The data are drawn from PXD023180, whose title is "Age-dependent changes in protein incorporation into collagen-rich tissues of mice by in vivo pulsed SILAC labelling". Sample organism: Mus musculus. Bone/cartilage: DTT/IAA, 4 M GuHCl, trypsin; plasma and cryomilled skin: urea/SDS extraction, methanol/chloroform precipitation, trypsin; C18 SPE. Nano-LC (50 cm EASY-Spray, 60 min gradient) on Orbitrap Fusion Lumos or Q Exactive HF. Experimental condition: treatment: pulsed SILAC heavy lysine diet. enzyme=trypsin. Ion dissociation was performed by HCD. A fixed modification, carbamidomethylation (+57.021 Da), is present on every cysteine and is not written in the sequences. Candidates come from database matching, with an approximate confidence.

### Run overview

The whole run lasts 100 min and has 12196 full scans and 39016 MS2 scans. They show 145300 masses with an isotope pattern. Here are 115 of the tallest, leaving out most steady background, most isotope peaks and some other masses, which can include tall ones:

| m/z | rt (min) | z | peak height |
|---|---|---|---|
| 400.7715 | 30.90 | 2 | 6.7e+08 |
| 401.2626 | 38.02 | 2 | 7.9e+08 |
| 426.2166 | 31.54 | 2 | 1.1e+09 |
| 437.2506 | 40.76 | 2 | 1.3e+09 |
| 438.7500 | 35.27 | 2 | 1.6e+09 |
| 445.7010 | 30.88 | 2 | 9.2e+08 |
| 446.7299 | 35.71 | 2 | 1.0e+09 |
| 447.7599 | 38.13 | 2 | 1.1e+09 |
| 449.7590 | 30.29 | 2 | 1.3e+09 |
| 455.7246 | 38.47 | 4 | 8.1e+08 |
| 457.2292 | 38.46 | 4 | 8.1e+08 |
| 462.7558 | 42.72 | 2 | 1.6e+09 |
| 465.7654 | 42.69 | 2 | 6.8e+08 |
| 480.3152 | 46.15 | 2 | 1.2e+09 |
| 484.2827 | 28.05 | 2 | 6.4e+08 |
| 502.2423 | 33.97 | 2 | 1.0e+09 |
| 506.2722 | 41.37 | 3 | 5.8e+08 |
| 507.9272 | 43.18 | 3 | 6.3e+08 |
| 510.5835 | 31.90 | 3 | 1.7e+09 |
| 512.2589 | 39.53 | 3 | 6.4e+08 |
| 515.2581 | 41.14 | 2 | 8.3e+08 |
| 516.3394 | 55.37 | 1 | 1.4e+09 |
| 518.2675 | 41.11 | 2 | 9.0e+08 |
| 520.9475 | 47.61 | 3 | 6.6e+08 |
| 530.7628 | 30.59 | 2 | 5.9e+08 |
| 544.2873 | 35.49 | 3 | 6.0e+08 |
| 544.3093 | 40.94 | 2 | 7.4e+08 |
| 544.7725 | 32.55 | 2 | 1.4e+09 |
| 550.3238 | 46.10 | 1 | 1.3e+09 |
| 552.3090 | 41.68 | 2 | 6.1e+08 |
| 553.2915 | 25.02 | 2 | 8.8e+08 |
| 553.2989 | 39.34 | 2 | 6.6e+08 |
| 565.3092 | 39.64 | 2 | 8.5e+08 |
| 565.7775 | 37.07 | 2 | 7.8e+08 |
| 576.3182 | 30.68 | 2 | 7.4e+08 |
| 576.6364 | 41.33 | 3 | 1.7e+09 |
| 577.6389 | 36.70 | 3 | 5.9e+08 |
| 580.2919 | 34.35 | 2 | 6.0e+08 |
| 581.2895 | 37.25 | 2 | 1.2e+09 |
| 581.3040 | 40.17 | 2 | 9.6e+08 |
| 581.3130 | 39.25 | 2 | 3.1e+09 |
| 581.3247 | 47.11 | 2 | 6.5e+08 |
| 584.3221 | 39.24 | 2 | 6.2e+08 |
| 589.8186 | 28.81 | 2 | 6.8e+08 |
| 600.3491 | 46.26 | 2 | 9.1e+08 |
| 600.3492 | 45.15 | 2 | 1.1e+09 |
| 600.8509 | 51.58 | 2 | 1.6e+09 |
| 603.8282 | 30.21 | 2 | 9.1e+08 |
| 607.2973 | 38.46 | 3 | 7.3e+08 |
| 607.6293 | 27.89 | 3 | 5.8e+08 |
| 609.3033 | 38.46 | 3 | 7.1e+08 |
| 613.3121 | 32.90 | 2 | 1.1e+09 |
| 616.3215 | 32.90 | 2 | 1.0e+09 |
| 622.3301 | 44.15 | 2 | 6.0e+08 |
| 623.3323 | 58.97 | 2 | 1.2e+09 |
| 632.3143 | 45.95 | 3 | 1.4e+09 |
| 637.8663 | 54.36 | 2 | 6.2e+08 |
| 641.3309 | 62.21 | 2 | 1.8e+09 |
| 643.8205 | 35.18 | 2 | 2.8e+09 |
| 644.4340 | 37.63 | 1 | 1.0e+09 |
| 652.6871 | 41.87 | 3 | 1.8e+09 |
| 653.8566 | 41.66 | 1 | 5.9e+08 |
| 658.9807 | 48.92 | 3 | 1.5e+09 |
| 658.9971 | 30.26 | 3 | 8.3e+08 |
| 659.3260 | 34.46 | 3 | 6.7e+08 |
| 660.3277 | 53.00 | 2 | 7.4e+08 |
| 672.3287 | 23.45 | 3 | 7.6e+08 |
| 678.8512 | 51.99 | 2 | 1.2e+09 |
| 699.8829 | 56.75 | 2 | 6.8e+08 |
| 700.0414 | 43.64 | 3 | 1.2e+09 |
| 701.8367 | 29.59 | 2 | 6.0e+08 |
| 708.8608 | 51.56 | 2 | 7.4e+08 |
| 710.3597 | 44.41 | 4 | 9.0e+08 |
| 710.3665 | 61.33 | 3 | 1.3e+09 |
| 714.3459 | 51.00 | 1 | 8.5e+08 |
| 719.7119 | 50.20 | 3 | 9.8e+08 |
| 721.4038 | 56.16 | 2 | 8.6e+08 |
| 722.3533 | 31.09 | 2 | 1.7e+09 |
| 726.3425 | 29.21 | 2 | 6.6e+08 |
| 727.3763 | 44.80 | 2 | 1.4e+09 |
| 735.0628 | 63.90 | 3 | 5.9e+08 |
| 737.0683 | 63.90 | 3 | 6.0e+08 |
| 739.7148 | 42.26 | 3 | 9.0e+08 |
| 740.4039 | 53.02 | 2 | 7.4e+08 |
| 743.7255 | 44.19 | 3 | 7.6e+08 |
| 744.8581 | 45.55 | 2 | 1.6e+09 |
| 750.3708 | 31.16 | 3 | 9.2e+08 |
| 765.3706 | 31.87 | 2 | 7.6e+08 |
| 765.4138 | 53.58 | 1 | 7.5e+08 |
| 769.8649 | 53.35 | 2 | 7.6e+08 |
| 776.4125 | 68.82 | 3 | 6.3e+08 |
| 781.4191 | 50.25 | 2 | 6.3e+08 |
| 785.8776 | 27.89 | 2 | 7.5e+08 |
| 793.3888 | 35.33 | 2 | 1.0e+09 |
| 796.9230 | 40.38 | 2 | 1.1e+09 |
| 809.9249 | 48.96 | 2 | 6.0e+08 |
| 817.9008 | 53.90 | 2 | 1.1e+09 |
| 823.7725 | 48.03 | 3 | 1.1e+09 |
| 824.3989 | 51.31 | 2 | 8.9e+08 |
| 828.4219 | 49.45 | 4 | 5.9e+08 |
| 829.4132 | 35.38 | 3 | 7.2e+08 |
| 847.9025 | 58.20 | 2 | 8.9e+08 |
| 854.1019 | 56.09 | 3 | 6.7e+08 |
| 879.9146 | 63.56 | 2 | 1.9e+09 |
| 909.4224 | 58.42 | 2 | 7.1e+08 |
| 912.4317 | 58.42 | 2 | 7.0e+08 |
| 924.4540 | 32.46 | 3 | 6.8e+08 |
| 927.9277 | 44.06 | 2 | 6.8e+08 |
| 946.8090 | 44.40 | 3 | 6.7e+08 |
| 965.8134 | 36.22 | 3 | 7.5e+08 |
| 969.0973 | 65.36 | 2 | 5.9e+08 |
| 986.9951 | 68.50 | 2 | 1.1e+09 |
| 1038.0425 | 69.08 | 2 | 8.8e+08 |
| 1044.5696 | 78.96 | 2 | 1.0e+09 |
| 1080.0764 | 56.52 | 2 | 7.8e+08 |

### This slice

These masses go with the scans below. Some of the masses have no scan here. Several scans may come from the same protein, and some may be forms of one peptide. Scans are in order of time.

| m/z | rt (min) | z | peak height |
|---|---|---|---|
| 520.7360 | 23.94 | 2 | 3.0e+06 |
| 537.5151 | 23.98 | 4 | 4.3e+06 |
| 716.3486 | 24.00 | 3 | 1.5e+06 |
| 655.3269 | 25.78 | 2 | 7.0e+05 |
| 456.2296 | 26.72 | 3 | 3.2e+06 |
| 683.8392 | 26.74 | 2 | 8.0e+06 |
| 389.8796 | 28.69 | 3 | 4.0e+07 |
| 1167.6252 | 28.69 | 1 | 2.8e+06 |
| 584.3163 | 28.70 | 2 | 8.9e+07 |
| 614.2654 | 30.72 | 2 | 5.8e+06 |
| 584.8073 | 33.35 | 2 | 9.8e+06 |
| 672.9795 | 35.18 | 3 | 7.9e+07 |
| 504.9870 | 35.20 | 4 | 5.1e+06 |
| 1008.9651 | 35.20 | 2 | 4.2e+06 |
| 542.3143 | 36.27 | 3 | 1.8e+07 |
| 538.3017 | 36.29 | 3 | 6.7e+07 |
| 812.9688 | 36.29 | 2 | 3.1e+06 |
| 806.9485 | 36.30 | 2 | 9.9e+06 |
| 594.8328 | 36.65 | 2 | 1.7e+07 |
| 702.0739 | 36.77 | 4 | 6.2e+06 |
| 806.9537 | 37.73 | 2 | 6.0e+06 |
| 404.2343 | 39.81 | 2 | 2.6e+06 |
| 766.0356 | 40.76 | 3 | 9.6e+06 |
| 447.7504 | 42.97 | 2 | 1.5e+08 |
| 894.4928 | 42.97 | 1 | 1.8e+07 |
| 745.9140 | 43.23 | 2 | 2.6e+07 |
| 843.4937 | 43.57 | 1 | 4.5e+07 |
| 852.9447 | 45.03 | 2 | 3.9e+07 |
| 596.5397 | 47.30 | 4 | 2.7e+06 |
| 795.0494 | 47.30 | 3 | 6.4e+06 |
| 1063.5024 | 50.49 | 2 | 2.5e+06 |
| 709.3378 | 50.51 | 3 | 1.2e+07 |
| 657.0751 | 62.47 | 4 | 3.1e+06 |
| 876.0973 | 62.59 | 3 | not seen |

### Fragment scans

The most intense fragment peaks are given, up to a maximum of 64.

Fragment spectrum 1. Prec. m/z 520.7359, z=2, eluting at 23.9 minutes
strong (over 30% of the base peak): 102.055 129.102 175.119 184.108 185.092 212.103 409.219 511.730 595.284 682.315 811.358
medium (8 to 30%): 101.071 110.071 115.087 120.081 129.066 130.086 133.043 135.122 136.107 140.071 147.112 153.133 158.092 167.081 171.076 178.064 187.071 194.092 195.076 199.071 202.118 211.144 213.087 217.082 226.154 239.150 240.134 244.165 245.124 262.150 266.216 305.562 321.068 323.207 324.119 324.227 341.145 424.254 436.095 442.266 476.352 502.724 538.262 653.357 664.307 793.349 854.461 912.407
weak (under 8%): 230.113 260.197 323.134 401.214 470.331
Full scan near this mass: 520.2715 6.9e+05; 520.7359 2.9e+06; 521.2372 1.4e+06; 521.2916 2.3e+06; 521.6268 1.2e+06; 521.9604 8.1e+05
Hits:
* QTESGEFSR [firm]
Peak assignments: 101.071 is a1, 102.055 is immonium E, 120.081 is immonium F, 158.092 is y1-NH3, 175.119 is y1, 187.071 is int. GE, 199.071 is int. ES-H2O, 202.118 is a2, 212.103 is b2-H2O, 213.087 is b2-NH3, 217.082 is int. ES, 230.113 is b2, 245.124 is y2-NH3, 262.150 is y2, 341.145 is b3-H2O, 409.219 is y3, 511.730 is parent-H2O 2+, 538.262 is y4, 595.284 is y5, 664.307 is y6-H2O, 682.315 is y6, 793.349 is y7-H2O, 811.358 is y7, 912.407 is y8

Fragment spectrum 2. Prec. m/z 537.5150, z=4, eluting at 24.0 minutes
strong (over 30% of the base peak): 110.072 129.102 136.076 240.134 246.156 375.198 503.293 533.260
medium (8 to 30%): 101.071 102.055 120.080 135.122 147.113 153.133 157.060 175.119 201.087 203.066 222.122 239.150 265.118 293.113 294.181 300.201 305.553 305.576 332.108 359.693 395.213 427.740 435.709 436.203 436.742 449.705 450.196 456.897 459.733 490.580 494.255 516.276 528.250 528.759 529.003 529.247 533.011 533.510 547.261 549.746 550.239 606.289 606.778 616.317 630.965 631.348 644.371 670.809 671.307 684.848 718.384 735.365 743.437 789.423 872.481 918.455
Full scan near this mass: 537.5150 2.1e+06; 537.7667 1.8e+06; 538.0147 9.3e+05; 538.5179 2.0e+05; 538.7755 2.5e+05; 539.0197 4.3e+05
Hits:
* QKYEETHAELEASQKEAR [firm]
Peak assignments: 101.071 is a1, 102.055 is immonium E, 110.072 is immonium H, 120.080 is b2-H2O 2+, 136.076 is immonium Y, 175.119 is y1, 201.087 is int. AE, 239.150 is b2-H2O, 240.134 is y6 3+, 246.156 is y2, 265.118 is int. YE-CO, 293.113 is int. YE, 359.693 is y6 2+, 375.198 is y3, 395.213 is y7 2+, 449.705 is b7-H2O 2+, 450.196 is b7-NH3 2+, 456.897 is y12 3+, 459.733 is y8 2+, 490.580 is y13 3+, 503.293 is y4, 516.276 is y9 2+, 533.011 is parent-H2O 4+, 533.260 is parent-NH3 4+, 533.510 is parent-NH3 4+ M+1, 549.746 is b9-H2O 2+, 550.239 is b9-NH3 2+, 606.289 is b10-H2O 2+, 606.778 is b10-NH3 2+, 616.317 is y11 2+, 630.965 is y16 3+, 631.348 is y5, 670.809 is b11-H2O 2+, 671.307 is b11-NH3 2+, 684.848 is y12 2+, 718.384 is y6, 735.365 is y13 2+, 789.423 is y7, 918.455 is y8

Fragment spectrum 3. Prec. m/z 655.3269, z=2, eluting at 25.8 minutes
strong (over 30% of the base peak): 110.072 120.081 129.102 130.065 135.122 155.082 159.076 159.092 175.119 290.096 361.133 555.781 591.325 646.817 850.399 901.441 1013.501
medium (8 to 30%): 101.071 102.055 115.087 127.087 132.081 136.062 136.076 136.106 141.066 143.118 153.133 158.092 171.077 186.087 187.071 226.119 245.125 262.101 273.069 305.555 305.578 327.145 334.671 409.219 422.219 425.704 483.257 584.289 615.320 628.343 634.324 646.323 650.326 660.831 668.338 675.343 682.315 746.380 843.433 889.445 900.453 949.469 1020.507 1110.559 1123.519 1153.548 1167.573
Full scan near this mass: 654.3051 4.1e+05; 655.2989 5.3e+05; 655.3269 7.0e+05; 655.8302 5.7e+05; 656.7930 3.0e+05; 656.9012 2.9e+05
Relative to scan 1, the neutral mass is about 269.18 Da heavier. Recurring here: that scan's y1, y3 and y6.
Hits:
* RLQTESGEFSR [tentative]
Peak assignments: 101.071 is immonium Q, 102.055 is immonium E, 120.081 is immonium F, 158.092 is y1-NH3, 175.119 is y1, 245.125 is y2-NH3, 409.219 is y3, 628.343 is b5, 646.323 is parent-H2O 2+, 646.817 is parent-NH3 2+, 682.315 is y6, 901.441 is b8, 1153.548 is y10

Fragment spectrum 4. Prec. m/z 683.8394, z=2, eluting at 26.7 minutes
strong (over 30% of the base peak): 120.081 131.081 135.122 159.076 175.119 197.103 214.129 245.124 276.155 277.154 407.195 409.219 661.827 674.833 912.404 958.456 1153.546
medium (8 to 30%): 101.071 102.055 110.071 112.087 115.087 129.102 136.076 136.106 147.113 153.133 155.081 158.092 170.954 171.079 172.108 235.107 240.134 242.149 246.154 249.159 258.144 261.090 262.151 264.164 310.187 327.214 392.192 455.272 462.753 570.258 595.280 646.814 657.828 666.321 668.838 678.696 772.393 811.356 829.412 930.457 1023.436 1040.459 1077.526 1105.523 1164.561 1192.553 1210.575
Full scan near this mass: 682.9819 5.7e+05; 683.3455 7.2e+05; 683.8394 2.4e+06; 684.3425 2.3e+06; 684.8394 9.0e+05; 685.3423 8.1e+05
Compared with scan 1, the neutral mass is about 326.21 Da heavier. The peaks in common include scan 1's y1, y2, y3, y5, y7 and y8.
Hits:
* GRLQTESGEFSR [firm]
Peak assignments: 101.071 is immonium Q, 102.055 is immonium E, 112.087 is immonium R-NH3, 120.081 is immonium F, 158.092 is y1-NH3, 175.119 is y1, 197.103 is b2-NH3, 214.129 is b2, 235.107 is int. FS, 242.149 is int. LQ, 245.124 is y2-NH3, 262.151 is y2, 310.187 is b3-NH3, 327.214 is b3, 392.192 is y3-NH3, 409.219 is y3, 455.272 is b4, 595.280 is y5, 646.814 is y11-NH3 2+, 674.833 is parent-H2O 2+, 772.393 is b7, 811.356 is y7, 829.412 is b8, 912.404 is y8, 930.457 is a9, 958.456 is b9, 1023.436 is y9-NH3, 1040.459 is y9, 1077.526 is a10, 1105.523 is b10, 1153.546 is y10, 1164.561 is a11, 1192.553 is b11

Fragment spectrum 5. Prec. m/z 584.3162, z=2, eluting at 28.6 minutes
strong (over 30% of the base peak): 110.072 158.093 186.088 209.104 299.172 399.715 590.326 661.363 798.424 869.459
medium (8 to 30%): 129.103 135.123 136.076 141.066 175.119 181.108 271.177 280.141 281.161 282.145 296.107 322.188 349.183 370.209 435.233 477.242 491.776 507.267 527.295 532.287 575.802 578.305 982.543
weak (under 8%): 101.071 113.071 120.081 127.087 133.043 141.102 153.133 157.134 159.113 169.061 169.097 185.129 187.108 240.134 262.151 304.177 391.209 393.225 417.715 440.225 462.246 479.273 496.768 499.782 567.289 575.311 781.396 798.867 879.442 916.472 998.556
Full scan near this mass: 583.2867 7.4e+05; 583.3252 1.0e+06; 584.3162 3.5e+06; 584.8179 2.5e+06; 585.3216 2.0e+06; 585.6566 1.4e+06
Hits:
* NALAHALQSSR [firm]
Peak assignments: 101.071 is immonium Q, 110.072 is immonium H, 157.134 is int. AL-CO, 158.093 is a2, 169.061 is b2-NH3, 175.119 is y1, 181.108 is int. AH-CO, 185.129 is int. AL, 186.088 is b2, 209.104 is int. AH, 262.151 is y2, 271.177 is a3, 280.141 is int. AHA, 281.161 is b3-H2O, 282.145 is b3-NH3, 299.172 is b3, 322.188 is int. LAH, 349.183 is y3, 370.209 is b4, 393.225 is int. ALAH, 399.715 is y7 2+, 435.233 is y8 2+, 477.242 is y4, 479.273 is a5, 491.776 is y9 2+, 507.267 is b5, 527.295 is y10 2+, 575.311 is parent-H2O 2+, 575.802 is parent-NH3 2+, 578.305 is b6, 590.326 is y5, 661.363 is y6, 781.396 is y7-NH3, 798.424 is y7, 869.459 is y8, 982.543 is y9

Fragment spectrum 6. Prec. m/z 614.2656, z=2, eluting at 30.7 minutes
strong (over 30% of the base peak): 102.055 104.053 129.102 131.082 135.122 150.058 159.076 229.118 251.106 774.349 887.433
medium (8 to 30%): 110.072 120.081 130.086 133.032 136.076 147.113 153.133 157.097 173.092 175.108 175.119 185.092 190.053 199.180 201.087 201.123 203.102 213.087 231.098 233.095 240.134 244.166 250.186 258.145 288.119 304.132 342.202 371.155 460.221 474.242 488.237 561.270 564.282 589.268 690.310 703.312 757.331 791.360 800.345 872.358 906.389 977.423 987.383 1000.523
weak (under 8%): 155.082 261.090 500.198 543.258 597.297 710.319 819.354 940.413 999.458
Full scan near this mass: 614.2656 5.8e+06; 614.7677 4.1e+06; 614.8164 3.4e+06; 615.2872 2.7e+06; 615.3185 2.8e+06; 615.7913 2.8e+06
Hits:
* SAETEKEMATM [firm]
Peak assignments: 102.055 is immonium E, 104.053 is immonium M, 131.082 is a2, 150.058 is y1, 159.076 is b2, 233.095 is y2-H2O, 251.106 is y2, 288.119 is b3, 304.132 is y3-H2O, 371.155 is b4-H2O, 460.221 is int. KEMA, 488.237 is int. ETEK, 500.198 is b5-H2O, 710.319 is y6, 757.331 is b7-H2O, 906.389 is b8, 940.413 is y8, 977.423 is b9

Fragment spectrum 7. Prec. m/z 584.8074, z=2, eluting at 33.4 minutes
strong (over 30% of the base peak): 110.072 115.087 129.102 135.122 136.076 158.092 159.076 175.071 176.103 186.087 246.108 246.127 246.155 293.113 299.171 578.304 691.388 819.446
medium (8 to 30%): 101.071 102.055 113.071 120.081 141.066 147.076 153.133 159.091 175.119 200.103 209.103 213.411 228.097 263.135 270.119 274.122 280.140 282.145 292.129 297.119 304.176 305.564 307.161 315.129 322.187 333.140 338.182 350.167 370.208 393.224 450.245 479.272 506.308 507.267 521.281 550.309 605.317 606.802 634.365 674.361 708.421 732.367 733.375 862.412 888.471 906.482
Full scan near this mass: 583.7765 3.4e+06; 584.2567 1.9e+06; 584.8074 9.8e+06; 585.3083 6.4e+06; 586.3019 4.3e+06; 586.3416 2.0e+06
Compared with scan 5, this peptide measures about 0.98 Da heavier. Recurring here: scan 5's b2, b3, b4, b5 and b6. Shifted by that mass: scan 5's y1 to 176.103, y2 to 263.135, y3 to 350.167.
Hits:
* NALAHALQSSR[+0.9840] [good]
Peak assignments: 101.071 is immonium Q, 110.072 is immonium H, 147.076 is int. SS-CO, 158.092 is a2, 159.076 is y1-NH3, 175.071 is int. SS, 176.103 is y1, 186.087 is b2, 209.103 is int. AH, 246.108 is y2-NH3, 263.135 is y2, 280.140 is int. AHA, 282.145 is b3-NH3, 299.171 is b3, 322.187 is int. LAH, 333.140 is y3-NH3, 350.167 is y3, 370.208 is b4, 393.224 is int. ALAH, 450.245 is int. HALQ, 479.272 is a5, 507.267 is b5, 550.309 is a6, 578.304 is b6, 674.361 is b7-NH3, 691.388 is b7, 819.446 is b8, 888.471 is b9-H2O, 906.482 is b9

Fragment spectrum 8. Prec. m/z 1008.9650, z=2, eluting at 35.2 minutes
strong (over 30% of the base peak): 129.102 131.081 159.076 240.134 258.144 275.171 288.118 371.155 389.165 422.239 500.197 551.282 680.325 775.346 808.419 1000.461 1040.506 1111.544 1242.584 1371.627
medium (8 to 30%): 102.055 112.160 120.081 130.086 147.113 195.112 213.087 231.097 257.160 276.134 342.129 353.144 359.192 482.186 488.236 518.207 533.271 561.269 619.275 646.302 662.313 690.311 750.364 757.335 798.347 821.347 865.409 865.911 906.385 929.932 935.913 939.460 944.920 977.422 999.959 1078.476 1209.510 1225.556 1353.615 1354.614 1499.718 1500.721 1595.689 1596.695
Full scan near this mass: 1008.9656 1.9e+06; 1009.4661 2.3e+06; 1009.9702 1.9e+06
Compared with scan 6, this peptide measures about 789.40 Da heavier. Recurring here: that scan's b2, b3, b8 and b9. Shifted by that mass: that scan's y1 to 939.460 (y7 here), y2 to 1040.506 (y8 here), y6 to 1499.718 (y12 here).
Hits:
* SAETEKEMATMKEEFQK [firm]
Peak assignments: 102.055 is immonium E, 120.081 is immonium F, 129.102 is y1-H2O, 130.086 is y1-NH3, 131.081 is a2, 147.113 is y1, 159.076 is b2, 213.087 is int. ET-H2O, 231.097 is int. ET, 257.160 is y2-H2O, 258.144 is y2-NH3, 275.171 is y2, 276.134 is int. FQ, 288.118 is b3, 359.192 is int. TEK, 371.155 is b4-H2O, 389.165 is b4, 422.239 is y3, 488.236 is int. ETEK, 500.197 is b5-H2O, 518.207 is b5, 533.271 is y4-H2O, 551.282 is y4, 646.302 is b6, 662.313 is y5-H2O, 680.325 is y5, 750.364 is y12 2+, 757.335 is b7-H2O, 775.346 is b7, 798.347 is b14 2+, 808.419 is y6, 865.409 is y14 2+, 865.911 is y14 2+ M+1, 906.385 is b8, 929.932 is y15 2+, 935.913 is b16 2+, 939.460 is y7, 977.422 is b9, 999.959 is parent-H2O 2+, 1000.461 is parent-H2O 2+ M+1, 1040.506 is y8, 1078.476 is b10, 1111.544 is y9, 1209.510 is b11, 1225.556 is y10-NH3, 1242.584 is y10, 1353.615 is y11-H2O, 1354.614 is y11-H2O M+1, 1371.627 is y11, 1499.718 is y12, 1500.721 is y12 M+1, 1595.689 is b14, 1596.695 is b14 M+1

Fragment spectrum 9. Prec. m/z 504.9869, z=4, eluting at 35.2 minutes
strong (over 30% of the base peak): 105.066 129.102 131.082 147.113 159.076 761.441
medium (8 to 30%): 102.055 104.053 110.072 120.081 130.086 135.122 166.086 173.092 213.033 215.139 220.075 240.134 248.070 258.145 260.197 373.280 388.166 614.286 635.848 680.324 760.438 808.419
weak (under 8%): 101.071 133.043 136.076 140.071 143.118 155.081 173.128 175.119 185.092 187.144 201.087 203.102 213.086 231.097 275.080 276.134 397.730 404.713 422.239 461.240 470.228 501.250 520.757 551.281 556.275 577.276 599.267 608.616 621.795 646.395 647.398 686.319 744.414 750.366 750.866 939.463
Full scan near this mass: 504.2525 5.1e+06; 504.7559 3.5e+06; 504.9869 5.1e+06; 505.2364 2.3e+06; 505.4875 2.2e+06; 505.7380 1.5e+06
Same neutral mass as scan 8, in a different charge state and at about the same time. Shared peaks include that scan's b2, y1, y3, y4, y5, y6, y7 and y12 2+.
Hits:
* SAETEKEMATMKEEFQK [firm]
Peak assignments: 101.071 is immonium Q, 102.055 is immonium E, 104.053 is immonium M, 120.081 is immonium F, 129.102 is y1-H2O, 130.086 is y1-NH3, 131.082 is a2, 147.113 is y1, 159.076 is b2, 258.145 is y2-NH3, 404.713 is y6 2+, 422.239 is y3, 520.757 is y8 2+, 551.281 is y4, 556.275 is y9 2+, 577.276 is y14 3+, 621.795 is y10 2+, 680.324 is y5, 686.319 is y11 2+, 750.366 is y12 2+, 750.866 is y12 2+ M+1, 808.419 is y6, 939.463 is y7

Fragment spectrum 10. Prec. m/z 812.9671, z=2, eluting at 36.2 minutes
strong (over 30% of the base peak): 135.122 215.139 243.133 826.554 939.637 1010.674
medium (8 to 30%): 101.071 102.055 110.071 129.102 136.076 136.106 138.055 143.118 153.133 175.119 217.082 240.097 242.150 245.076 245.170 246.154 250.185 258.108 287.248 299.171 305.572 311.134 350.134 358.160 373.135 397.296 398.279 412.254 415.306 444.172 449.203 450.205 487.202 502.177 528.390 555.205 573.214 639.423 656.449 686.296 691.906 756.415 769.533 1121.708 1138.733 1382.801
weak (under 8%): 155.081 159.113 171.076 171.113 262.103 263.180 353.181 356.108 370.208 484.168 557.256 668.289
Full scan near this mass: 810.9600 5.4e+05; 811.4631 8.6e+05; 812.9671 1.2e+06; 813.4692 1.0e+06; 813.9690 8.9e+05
Hits:
* IEDEQAIGIQLQK[+6.0201]K[+6.0201] [firm]
Peak assignments: 101.071 is immonium Q, 102.055 is immonium E, 135.122 is y1-H2O, 136.106 is y1-NH3, 143.118 is int. IG-CO, 153.133 is y1, 171.113 is int. IG, 215.139 is a2, 217.082 is int. ED-CO, 240.097 is int. EQ-H2O, 242.150 is int. IQ, 243.133 is b2, 245.076 is int. ED, 258.108 is int. EQ, 263.180 is int. QK[+6.0201], 287.248 is y2, 299.171 is int. GIQ, 358.160 is b3, 370.208 is int. QLQ, 373.135 is int. DEQ, 397.296 is y3-H2O, 398.279 is y3-NH3, 412.254 is int. IGIQ, 415.306 is y3, 444.172 is int. DEQA, 487.202 is b4, 502.177 is int. EDEQ, 528.390 is y4, 639.423 is y5-NH3, 656.449 is y5, 668.289 is b6-H2O, 686.296 is b6, 691.906 is y12 2+, 769.533 is y6, 826.554 is y7, 939.637 is y8, 1010.674 is y9, 1121.708 is y10-NH3, 1138.733 is y10, 1382.801 is y12

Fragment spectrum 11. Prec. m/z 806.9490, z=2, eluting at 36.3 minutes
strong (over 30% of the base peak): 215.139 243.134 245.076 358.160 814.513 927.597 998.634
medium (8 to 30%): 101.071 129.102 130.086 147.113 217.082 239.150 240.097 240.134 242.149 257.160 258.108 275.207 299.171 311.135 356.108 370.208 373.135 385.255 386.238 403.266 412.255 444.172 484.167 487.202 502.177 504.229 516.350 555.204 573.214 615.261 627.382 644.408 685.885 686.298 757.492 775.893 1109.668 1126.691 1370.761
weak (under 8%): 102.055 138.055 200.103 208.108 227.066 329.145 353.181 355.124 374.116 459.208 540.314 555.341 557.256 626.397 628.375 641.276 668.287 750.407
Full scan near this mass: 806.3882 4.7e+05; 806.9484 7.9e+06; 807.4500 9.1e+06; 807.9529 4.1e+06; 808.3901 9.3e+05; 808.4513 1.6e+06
Compared with scan 10, the neutral mass is about 12.04 Da lighter. Shared peaks include scan 10's b2, b3, b4 and b6. Moved by the same mass: scan 10's y2 to 275.207, y3 to 403.266, y4 to 516.350, y5 to 644.408, y6 to 757.492.
Hits:
* IEDEQAIGIQLQKK [firm]
Peak assignments: 101.071 is immonium Q, 102.055 is immonium E, 129.102 is y1-H2O, 130.086 is y1-NH3, 147.113 is y1, 200.103 is int. QA, 215.139 is a2, 217.082 is int. ED-CO, 227.066 is int. ED-H2O, 240.097 is int. EQ-H2O, 242.149 is int. IQ, 243.134 is b2, 245.076 is int. ED, 257.160 is int. QK, 258.108 is int. EQ, 275.207 is y2, 299.171 is int. GIQ, 311.135 is int. EQA-H2O, 329.145 is int. EQA, 355.124 is int. DEQ-H2O, 356.108 is int. EDE-H2O, 358.160 is b3, 370.208 is int. QLQ, 373.135 is int. DEQ, 374.116 is int. EDE, 385.255 is y3-H2O, 386.238 is y3-NH3, 403.266 is y3, 412.255 is int. IGIQ, 444.172 is int. DEQA, 459.208 is a4, 487.202 is b4, 502.177 is int. EDEQ, 516.350 is y4, 555.341 is y10-NH3 2+, 615.261 is b5, 627.382 is y5-NH3, 628.375 is y11 2+, 644.408 is y5, 668.287 is b6-H2O, 685.885 is y12 2+, 686.298 is b6, 750.407 is y13 2+, 757.492 is y6, 814.513 is y7, 927.597 is y8, 998.634 is y9, 1109.668 is y10-NH3, 1126.691 is y10, 1370.761 is y12

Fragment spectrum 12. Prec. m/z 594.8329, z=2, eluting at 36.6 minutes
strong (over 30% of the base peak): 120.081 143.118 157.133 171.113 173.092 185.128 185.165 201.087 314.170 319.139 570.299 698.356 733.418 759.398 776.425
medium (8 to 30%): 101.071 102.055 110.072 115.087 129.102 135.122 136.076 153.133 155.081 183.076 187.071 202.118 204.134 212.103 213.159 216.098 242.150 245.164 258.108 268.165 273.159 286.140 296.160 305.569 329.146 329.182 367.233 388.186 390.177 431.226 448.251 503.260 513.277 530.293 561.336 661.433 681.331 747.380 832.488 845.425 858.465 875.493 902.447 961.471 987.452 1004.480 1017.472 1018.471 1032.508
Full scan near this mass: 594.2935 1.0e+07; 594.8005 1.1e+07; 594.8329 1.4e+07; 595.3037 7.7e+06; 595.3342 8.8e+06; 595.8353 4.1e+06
Hits:
* EALVSQLSR[+0.9840]GK [good]
Peak assignments: 101.071 is immonium Q, 102.055 is a1, 129.102 is y1-H2O, 173.092 is a2, 183.076 is b2-H2O, 201.087 is b2, 204.134 is y2, 296.160 is b3-H2O, 314.170 is b3, 329.182 is int. SQL, 431.226 is y4-NH3, 448.251 is y4, 561.336 is y5, 759.398 is y7-NH3, 776.425 is y7, 858.465 is y8-NH3, 875.493 is y8

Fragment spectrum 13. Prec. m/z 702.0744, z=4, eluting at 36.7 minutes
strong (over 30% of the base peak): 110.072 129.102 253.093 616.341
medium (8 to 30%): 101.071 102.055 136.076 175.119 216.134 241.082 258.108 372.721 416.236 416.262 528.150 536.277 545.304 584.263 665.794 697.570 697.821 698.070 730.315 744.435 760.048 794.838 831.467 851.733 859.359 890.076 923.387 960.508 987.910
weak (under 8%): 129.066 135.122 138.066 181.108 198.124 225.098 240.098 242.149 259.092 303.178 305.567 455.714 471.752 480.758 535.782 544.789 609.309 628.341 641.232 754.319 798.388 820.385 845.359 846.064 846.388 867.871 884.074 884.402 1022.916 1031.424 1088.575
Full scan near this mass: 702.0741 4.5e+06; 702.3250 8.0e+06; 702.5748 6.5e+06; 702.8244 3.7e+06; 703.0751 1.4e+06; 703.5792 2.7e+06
Hits:
* HDCDLLREQYEEEQESKAELQR [firm]
Peak assignments: 101.071 is immonium Q, 102.055 is immonium E, 110.072 is immonium H, 136.076 is immonium Y, 175.119 is y1, 198.124 is int. SK-H2O, 216.134 is int. SK, 225.098 is a2, 240.098 is int. EQ-H2O, 241.082 is int. EE-H2O, 242.149 is int. LQ, 253.093 is b2, 258.108 is int. EQ, 259.092 is int. EE, 303.178 is y2, 372.721 is y6 2+, 416.236 is y7 2+, 416.262 is y3, 455.714 is b7 2+, 471.752 is y8-H2O 2+, 480.758 is y8 2+, 528.150 is b4, 535.782 is y9-H2O 2+, 536.277 is y9-NH3 2+, 544.789 is y9 2+, 545.304 is y4, 584.263 is b9 2+, 609.309 is y10 2+, 616.341 is y5, 641.232 is b5, 665.794 is b10 2+, 697.570 is parent-H2O 4+, 697.821 is parent-NH3 4+, 698.070 is parent-NH3 4+ M+1, 730.315 is b11 2+, 744.435 is y6, 754.319 is b6, 760.048 is y18 3+, 794.838 is b12 2+, 798.388 is y19 3+, 831.467 is y7, 851.733 is y20 3+, 859.359 is b13 2+, 890.076 is y21 3+, 923.387 is b14 2+, 960.508 is y8, 987.910 is b15 2+, 1022.916 is b16-NH3 2+, 1031.424 is b16 2+, 1088.575 is y9

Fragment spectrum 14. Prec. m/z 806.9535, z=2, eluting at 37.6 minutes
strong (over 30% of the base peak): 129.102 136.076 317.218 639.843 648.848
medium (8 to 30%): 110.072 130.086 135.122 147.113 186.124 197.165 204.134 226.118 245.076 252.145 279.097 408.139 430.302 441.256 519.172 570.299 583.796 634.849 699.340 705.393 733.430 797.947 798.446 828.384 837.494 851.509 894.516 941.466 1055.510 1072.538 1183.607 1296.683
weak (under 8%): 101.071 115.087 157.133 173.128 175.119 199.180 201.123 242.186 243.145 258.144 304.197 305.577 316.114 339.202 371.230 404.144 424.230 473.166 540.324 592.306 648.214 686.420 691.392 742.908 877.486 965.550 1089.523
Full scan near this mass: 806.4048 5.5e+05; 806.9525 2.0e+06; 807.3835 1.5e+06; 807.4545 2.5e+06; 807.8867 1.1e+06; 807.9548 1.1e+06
Hits:
* KIEDEQAIGIQLQK [tentative]
Peak assignments: 101.071 is immonium Q, 129.102 is y1-H2O, 130.086 is y1-NH3, 147.113 is y1, 242.186 is b2, 258.144 is y2-NH3, 371.230 is b3, 686.420 is y6, 742.908 is y13 2+, 797.947 is parent-H2O 2+, 798.446 is parent-NH3 2+

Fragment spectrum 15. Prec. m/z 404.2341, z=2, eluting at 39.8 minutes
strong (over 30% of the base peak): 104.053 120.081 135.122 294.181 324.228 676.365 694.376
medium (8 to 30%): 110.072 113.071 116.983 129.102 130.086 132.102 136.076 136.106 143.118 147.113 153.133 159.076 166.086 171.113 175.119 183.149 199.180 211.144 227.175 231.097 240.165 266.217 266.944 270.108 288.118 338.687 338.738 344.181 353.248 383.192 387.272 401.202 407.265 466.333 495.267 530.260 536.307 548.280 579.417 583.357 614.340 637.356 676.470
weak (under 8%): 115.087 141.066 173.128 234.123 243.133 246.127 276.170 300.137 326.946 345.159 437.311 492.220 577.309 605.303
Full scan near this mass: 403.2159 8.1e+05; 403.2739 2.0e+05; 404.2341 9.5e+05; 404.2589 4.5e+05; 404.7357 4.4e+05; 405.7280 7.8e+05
Hits:
* LGTELFK [firm]
Peak assignments: 120.081 is immonium F, 129.102 is y1-H2O, 130.086 is y1-NH3, 143.118 is a2, 147.113 is y1, 171.113 is b2, 270.108 is int. GTE-H2O, 276.170 is y2-H2O, 288.118 is int. GTE, 294.181 is y2, 338.687 is y6-H2O 2+, 344.181 is int. TEL, 383.192 is b4-H2O, 401.202 is b4, 407.265 is y3, 536.307 is y4, 637.356 is y5, 676.365 is y6-H2O, 694.376 is y6

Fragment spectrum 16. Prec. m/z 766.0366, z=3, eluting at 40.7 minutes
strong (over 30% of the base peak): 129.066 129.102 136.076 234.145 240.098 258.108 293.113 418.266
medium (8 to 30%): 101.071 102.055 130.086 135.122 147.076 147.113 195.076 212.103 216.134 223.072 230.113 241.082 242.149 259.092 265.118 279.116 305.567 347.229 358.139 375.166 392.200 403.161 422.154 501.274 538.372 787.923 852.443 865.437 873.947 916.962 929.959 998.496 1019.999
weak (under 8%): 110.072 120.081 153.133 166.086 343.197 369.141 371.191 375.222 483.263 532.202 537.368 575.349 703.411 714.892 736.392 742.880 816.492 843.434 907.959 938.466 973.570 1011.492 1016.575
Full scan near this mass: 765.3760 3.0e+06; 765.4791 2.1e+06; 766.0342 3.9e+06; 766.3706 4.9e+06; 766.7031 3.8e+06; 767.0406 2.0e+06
Hits:
* EQYEEEQESKAELQR[+0.9840]ALSK [good]
Peak assignments: 101.071 is immonium Q, 102.055 is a1, 129.102 is y1-H2O, 130.086 is y1-NH3, 136.076 is immonium Y, 147.113 is y1, 216.134 is y2-H2O, 230.113 is a2, 234.145 is y2, 240.098 is b2-H2O, 241.082 is b2-NH3, 242.149 is int. LQ, 258.108 is b2, 259.092 is int. EE, 265.118 is int. YE-CO, 293.113 is int. YE, 347.229 is y3, 371.191 is int. ELQ, 403.161 is b3-H2O, 418.266 is y4, 422.154 is int. YEE, 532.202 is b4-H2O, 575.349 is y5, 703.411 is y6, 736.392 is y13-NH3 2+, 816.492 is y7, 865.437 is y15-NH3 2+, 873.947 is y15 2+, 929.959 is y16-NH3 2+, 938.466 is y16 2+, 1011.492 is y17-NH3 2+, 1016.575 is y9, 1019.999 is y17 2+

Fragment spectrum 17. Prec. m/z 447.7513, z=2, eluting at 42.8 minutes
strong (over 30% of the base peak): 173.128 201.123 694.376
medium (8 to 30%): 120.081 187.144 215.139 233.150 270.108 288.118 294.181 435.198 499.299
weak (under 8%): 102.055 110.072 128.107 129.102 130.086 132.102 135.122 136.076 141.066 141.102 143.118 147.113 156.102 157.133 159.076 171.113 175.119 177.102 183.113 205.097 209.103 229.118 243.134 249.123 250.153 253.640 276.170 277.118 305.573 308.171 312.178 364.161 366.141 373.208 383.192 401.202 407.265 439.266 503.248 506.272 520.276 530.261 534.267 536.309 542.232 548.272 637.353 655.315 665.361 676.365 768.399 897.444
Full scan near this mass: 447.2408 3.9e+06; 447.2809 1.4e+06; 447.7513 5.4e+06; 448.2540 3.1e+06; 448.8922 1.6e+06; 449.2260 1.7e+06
Against scan 15, this peptide measures about 87.03 Da heavier. Shared peaks include scan 15's y1, y2, y3, y4, y5 and y6.
Hits:
* SLGTELFK [firm]
Peak assignments: 102.055 is immonium E, 120.081 is immonium F, 129.102 is y1-H2O, 130.086 is y1-NH3, 141.066 is int. GT-H2O, 143.118 is int. LG-CO, 147.113 is y1, 159.076 is int. GT, 171.113 is int. LG, 173.128 is a2, 183.113 is b2-H2O, 201.123 is b2, 215.139 is int. EL-CO, 243.134 is int. EL, 270.108 is int. GTE-H2O, 276.170 is y2-H2O, 288.118 is int. GTE, 294.181 is y2, 401.202 is int. LGTE, 407.265 is y3, 536.309 is y4, 637.353 is y5, 676.365 is y6-H2O, 694.376 is y6

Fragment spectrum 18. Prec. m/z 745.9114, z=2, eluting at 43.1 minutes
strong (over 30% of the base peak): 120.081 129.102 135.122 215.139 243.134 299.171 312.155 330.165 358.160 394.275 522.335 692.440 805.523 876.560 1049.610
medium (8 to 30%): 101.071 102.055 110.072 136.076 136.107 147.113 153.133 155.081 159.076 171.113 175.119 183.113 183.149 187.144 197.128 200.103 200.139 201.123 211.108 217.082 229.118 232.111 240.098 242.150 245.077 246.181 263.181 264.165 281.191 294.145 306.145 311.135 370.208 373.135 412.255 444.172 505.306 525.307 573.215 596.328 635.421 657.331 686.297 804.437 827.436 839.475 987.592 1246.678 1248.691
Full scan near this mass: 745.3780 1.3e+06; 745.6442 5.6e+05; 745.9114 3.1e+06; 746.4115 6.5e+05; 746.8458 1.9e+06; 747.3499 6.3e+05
Against scan 10, the neutral mass is about 134.11 Da lighter. Recurring here: that scan's b2, b3, b6 and y1. Shifted by that mass: that scan's y3 to 281.191 (y2 here), y4 to 394.275 (y3 here), y5 to 522.335 (y4 here), y6 to 635.421 (y5 here), y7 to 692.440 (y6 here).
Hits:
* IEDEQAIGIQLQK[+6.0201] [firm]
Peak assignments: 101.071 is immonium Q, 102.055 is immonium E, 135.122 is y1-H2O, 136.107 is y1-NH3, 153.133 is y1, 215.139 is a2, 242.150 is int. AIG, 243.134 is b2, 263.181 is y2-H2O, 264.165 is y2-NH3, 281.191 is y2, 299.171 is int. GIQ, 330.165 is a3, 358.160 is b3, 370.208 is int. QLQ, 373.135 is int. DEQ, 394.275 is y3, 412.255 is int. IGIQ, 444.172 is int. DEQA, 505.306 is y4-NH3, 522.335 is y4, 635.421 is y5, 686.297 is b6, 692.440 is y6, 805.523 is y7, 876.560 is y8, 987.592 is y9-NH3, 1248.691 is y11

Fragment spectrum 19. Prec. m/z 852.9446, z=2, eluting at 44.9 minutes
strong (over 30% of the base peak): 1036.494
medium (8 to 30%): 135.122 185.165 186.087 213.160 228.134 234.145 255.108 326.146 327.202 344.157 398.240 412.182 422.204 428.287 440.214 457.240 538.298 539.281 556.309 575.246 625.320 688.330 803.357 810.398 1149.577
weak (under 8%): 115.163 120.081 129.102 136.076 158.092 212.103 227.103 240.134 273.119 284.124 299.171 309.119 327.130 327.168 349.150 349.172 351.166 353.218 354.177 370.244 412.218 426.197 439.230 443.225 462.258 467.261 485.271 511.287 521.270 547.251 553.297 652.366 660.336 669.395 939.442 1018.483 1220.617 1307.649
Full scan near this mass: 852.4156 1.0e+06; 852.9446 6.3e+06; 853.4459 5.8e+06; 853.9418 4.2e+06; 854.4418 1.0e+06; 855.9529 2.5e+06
Hits:
* VLNASAIPEGQYIDSK [firm]
Peak assignments: 129.102 is y1-H2O, 136.076 is immonium Y, 158.092 is int. NA-CO, 185.165 is a2, 186.087 is int. NA, 213.160 is b2, 227.103 is int. PE, 228.134 is int. LN, 234.145 is y2, 255.108 is int. NAS-H2O, 273.119 is int. NAS, 284.124 is int. PEG, 299.171 is int. LNA, 327.202 is b3, 344.157 is int. NASA, 349.150 is int. GQY, 349.172 is y3, 370.244 is a4, 398.240 is b4, 412.182 is int. PEGQ, 462.258 is y4, 467.261 is b5-H2O, 485.271 is b5, 538.298 is b6-H2O, 539.281 is b6-NH3, 556.309 is b6, 575.246 is int. PEGQY, 625.320 is y5, 652.366 is b7-NH3, 669.395 is b7, 688.330 is int. PEGQYI, 810.398 is y7, 939.442 is y8, 1018.483 is y9-H2O, 1036.494 is y9, 1149.577 is y10, 1220.617 is y11, 1307.649 is y12

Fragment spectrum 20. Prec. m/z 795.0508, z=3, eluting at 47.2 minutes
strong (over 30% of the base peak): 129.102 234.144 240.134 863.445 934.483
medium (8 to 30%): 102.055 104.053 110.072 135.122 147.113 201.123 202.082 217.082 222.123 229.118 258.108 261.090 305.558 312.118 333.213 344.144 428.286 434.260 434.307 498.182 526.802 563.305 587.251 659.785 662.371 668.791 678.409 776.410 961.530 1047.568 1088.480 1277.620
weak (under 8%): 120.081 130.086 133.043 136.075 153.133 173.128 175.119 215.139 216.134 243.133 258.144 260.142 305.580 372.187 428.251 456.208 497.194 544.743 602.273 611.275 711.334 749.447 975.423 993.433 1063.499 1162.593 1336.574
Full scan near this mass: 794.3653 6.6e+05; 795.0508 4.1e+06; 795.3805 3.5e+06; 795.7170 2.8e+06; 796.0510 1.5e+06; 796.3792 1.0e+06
Hits:
* EKSEMKMEIDDLASNVETVSK [firm]
Peak assignments: 102.055 is a1, 104.053 is immonium M, 129.102 is y1-H2O, 130.086 is y1-NH3, 147.113 is y1, 173.128 is int. TV-CO, 201.123 is int. TV, 202.082 is int. SN, 215.139 is int. EI-CO, 216.134 is y2-H2O, 217.082 is int. SE, 229.118 is int. ID, 234.144 is y2, 240.134 is b2-H2O, 243.133 is int. EI, 258.144 is b2, 260.142 is int. MK, 261.090 is int. EM, 333.213 is y3, 344.144 is int. IDD, 372.187 is int. ASNV, 434.260 is y4, 456.208 is b4-H2O, 563.305 is y5, 587.251 is b5-H2O, 602.273 is b10-H2O 2+, 611.275 is b10 2+, 659.785 is b11-H2O 2+, 662.371 is y6, 668.791 is b11 2+, 776.410 is y7, 863.445 is y8, 934.483 is y9, 975.423 is b8-H2O, 993.433 is b8, 1047.568 is y10, 1063.499 is y19 2+, 1162.593 is y11, 1277.620 is y12, 1336.574 is b11

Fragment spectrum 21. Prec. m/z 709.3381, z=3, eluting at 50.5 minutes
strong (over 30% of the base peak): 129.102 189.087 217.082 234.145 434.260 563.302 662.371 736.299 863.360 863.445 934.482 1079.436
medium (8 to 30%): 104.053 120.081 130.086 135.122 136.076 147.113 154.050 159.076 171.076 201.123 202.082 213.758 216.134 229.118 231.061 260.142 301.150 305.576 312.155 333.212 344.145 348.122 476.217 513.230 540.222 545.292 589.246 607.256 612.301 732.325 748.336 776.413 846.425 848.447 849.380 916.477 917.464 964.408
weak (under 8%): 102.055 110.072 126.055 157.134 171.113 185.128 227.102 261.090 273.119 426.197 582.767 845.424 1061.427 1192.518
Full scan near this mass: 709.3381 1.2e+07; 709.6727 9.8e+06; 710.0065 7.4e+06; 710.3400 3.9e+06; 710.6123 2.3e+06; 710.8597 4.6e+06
Compared with scan 20, this peptide measures about 257.14 Da lighter. Recurring here: scan 20's y2, y3, y4, y5, y6, y7, y8 and y9. Shifted by that mass, divided by the ion's charge: scan 20's b8 to 736.299 (b6 here), b11 to 1079.436 (b9 here), b11 2+ to 540.222 (b9 2+ here).
Hits:
* SEMKMEIDDLASNVETVSK [firm]
Peak assignments: 102.055 is immonium E, 104.053 is immonium M, 129.102 is y1-H2O, 130.086 is y1-NH3, 147.113 is y1, 157.134 is int. LA-CO, 159.076 is int. AS, 185.128 is int. LA, 189.087 is a2, 201.123 is int. TV, 202.082 is int. SN, 216.134 is y2-H2O, 217.082 is b2, 229.118 is int. ID, 231.061 is int. DD, 234.145 is y2, 260.142 is int. MK, 261.090 is int. EM, 273.119 is int. ASN, 301.150 is int. SNV, 333.212 is y3, 344.145 is int. IDD, 348.122 is b3, 434.260 is y4, 476.217 is b4, 540.222 is b9 2+, 545.292 is y5-H2O, 563.302 is y5, 589.246 is b5-H2O, 607.256 is b5, 662.371 is y6, 736.299 is b6, 776.413 is y7, 846.425 is y8-NH3, 849.380 is b7, 863.445 is y8, 916.477 is y9-H2O, 917.464 is y9-NH3, 934.482 is y9, 964.408 is b8, 1061.427 is b9-H2O, 1079.436 is b9, 1192.518 is b10

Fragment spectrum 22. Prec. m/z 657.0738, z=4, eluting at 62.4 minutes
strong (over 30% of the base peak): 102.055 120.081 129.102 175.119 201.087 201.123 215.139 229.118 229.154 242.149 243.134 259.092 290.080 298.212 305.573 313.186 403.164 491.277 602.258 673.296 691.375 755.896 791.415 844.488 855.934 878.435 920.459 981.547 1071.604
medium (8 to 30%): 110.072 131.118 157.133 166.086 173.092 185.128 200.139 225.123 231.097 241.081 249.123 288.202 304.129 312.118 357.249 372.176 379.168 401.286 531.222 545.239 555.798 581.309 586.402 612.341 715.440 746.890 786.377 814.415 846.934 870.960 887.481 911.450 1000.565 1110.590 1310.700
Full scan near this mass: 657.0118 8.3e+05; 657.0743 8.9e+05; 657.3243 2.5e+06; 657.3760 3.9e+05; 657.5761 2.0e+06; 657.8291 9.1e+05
Hits:
* CELQAALEEAEASLEHEEGKILR [tentative]
* CEIQAALEEAEASLEHEEGKILR [tentative]
Peak assignments, assuming the first: 102.055 is immonium E, 110.072 is immonium H, 157.133 is int. AL-CO, 173.092 is int. EA-CO, 175.119 is y1, 185.128 is int. AL, 201.087 is int. EA, 201.123 is int. SL, 215.139 is int. EL-CO, 225.123 is int. EL-H2O, 231.097 is int. EE-CO, 241.081 is int. EE-H2O, 242.149 is int. LQ, 243.134 is int. EL, 259.092 is int. EE, 288.202 is y2, 290.080 is b2, 313.186 is int. LQA, 372.176 is int. LEE, 401.286 is y3, 403.164 is b3, 491.277 is y8 2+, 531.222 is b4, 555.798 is y9 2+, 586.402 is y5, 602.258 is b5, 612.341 is y10 2+, 673.296 is b6, 691.375 is y12 2+, 715.440 is y6, 746.890 is y13-H2O 2+, 755.896 is y13 2+, 786.377 is b7, 791.415 is y14 2+, 844.488 is y7, 846.934 is y15-H2O 2+, 855.934 is y15 2+, 911.450 is y16-H2O 2+, 920.459 is y16 2+, 981.547 is y8, 1110.590 is y9, 1310.700 is y11

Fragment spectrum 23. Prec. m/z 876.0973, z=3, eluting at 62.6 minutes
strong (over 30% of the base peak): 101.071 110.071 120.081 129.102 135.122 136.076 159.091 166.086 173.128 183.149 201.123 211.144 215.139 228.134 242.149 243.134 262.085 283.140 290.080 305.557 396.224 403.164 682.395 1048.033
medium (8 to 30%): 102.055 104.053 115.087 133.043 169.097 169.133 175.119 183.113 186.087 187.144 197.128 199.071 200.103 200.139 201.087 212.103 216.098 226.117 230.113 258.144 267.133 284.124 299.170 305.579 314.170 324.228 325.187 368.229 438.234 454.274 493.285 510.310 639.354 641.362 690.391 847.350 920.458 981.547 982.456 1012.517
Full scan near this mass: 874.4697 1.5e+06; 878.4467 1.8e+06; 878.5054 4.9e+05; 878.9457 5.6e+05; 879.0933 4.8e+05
Hits:
* CELQAALEEAEASLEHEEGKILR at M+1 [tentative]
* CEIQAALEEAEASLEHEEGKILR at M+1 [tentative]
Peak assignments, assuming the first: 101.071 is immonium Q, 102.055 is immonium E, 110.071 is immonium H, 133.043 is a1, 175.119 is y1, 262.085 is a2, 290.080 is b2, 403.164 is b3, 920.458 is y16 2+, 981.547 is y8, 1012.517 is y18 2+, 1048.033 is y19 2+

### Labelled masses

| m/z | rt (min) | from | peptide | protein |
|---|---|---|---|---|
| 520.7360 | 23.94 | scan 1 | QTESGEFSR | Myh2 |
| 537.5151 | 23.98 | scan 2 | QKYEETHAELEASQKEAR | Myh2 |
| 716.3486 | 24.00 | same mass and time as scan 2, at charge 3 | QKYEETHAELEASQKEAR | Myh2 |
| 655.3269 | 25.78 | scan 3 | RLQTESGEFSR (uncertain) | Myh2, if the peptide is right |
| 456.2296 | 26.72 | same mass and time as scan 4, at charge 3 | GRLQTESGEFSR | Myh2 |
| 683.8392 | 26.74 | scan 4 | GRLQTESGEFSR | Myh2 |
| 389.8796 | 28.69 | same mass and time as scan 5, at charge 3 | NALAHALQSSR | Myh2 (or a close relative) |
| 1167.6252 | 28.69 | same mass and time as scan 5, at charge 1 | NALAHALQSSR | Myh2 (or a close relative) |
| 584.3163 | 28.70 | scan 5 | NALAHALQSSR | Myh2 (or a close relative) |
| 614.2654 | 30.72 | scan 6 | SAETEKEMATM | Myh2 (or a close relative) |
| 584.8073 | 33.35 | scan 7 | NALAHALQSSR[+0.9840] | Myh2 (or a close relative) |
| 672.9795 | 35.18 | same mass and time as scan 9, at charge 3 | SAETEKEMATMKEEFQK | Myh2 (or a close relative) |
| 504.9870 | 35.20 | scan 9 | SAETEKEMATMKEEFQK | Myh2 (or a close relative) |
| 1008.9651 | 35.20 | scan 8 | SAETEKEMATMKEEFQK | Myh2 (or a close relative) |
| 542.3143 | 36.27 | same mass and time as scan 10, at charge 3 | IEDEQAIGIQLQK[+6.0201]K[+6.0201] | Myh2 |
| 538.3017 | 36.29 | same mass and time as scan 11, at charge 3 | IEDEQAIGIQLQKK | Myh2 |
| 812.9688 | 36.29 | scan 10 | IEDEQAIGIQLQK[+6.0201]K[+6.0201] | Myh2 |
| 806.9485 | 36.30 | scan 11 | IEDEQAIGIQLQKK | Myh2 |
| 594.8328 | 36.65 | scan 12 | EALVSQLSR[+0.9840]GK | Myh2 |
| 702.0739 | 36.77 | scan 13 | HDCDLLREQYEEEQESKAELQR | Myh2 |
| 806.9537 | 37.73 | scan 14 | KIEDEQAIGIQLQK (uncertain) | Myh2, if the peptide is right |
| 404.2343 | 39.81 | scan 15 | LGTELFK | Myh2 |
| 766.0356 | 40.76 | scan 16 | EQYEEEQESKAELQR[+0.9840]ALSK | Myh2 |
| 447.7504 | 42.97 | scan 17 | SLGTELFK | Myh2 |
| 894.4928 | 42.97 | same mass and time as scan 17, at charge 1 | SLGTELFK | Myh2 |
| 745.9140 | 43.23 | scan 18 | IEDEQAIGIQLQK[+6.0201] | Myh2 |
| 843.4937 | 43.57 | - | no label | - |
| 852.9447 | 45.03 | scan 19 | VLNASAIPEGQYIDSK | Myh2 |
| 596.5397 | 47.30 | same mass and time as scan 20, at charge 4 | EKSEMKMEIDDLASNVETVSK | Myh2 |
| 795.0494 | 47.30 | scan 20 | EKSEMKMEIDDLASNVETVSK | Myh2 |
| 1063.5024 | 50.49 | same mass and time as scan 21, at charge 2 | SEMKMEIDDLASNVETVSK | Myh2 |
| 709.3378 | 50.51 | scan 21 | SEMKMEIDDLASNVETVSK | Myh2 |
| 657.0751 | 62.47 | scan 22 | CELQAALEEAEASLEHEEGKILR (I or L uncertain) | Myh2 (or a close relative) |
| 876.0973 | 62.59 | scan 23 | CELQAALEEAEASLEHEEGKILR at M+1 (I or L uncertain) | Myh2 (or a close relative) |

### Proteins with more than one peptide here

- Scans 1, 2, 4, 5, 6, 7, 8, 9, 10, 11, 12, 13, 15, 16, 17, 18, 19, 20, 21, 22 and 23: 17 peptides of Myosin-2 (Myh2, G3UW82). These scans cover residues 731-746, 849-865, 1101-1114, 1227-1247, 1285-1296, 1302-1312, 1334-1370, 1465-1490 and 1545-1567 of its 1942 residues. 4 of the peptides could also come from a close relative. Scans 3 and 14 may belong here too.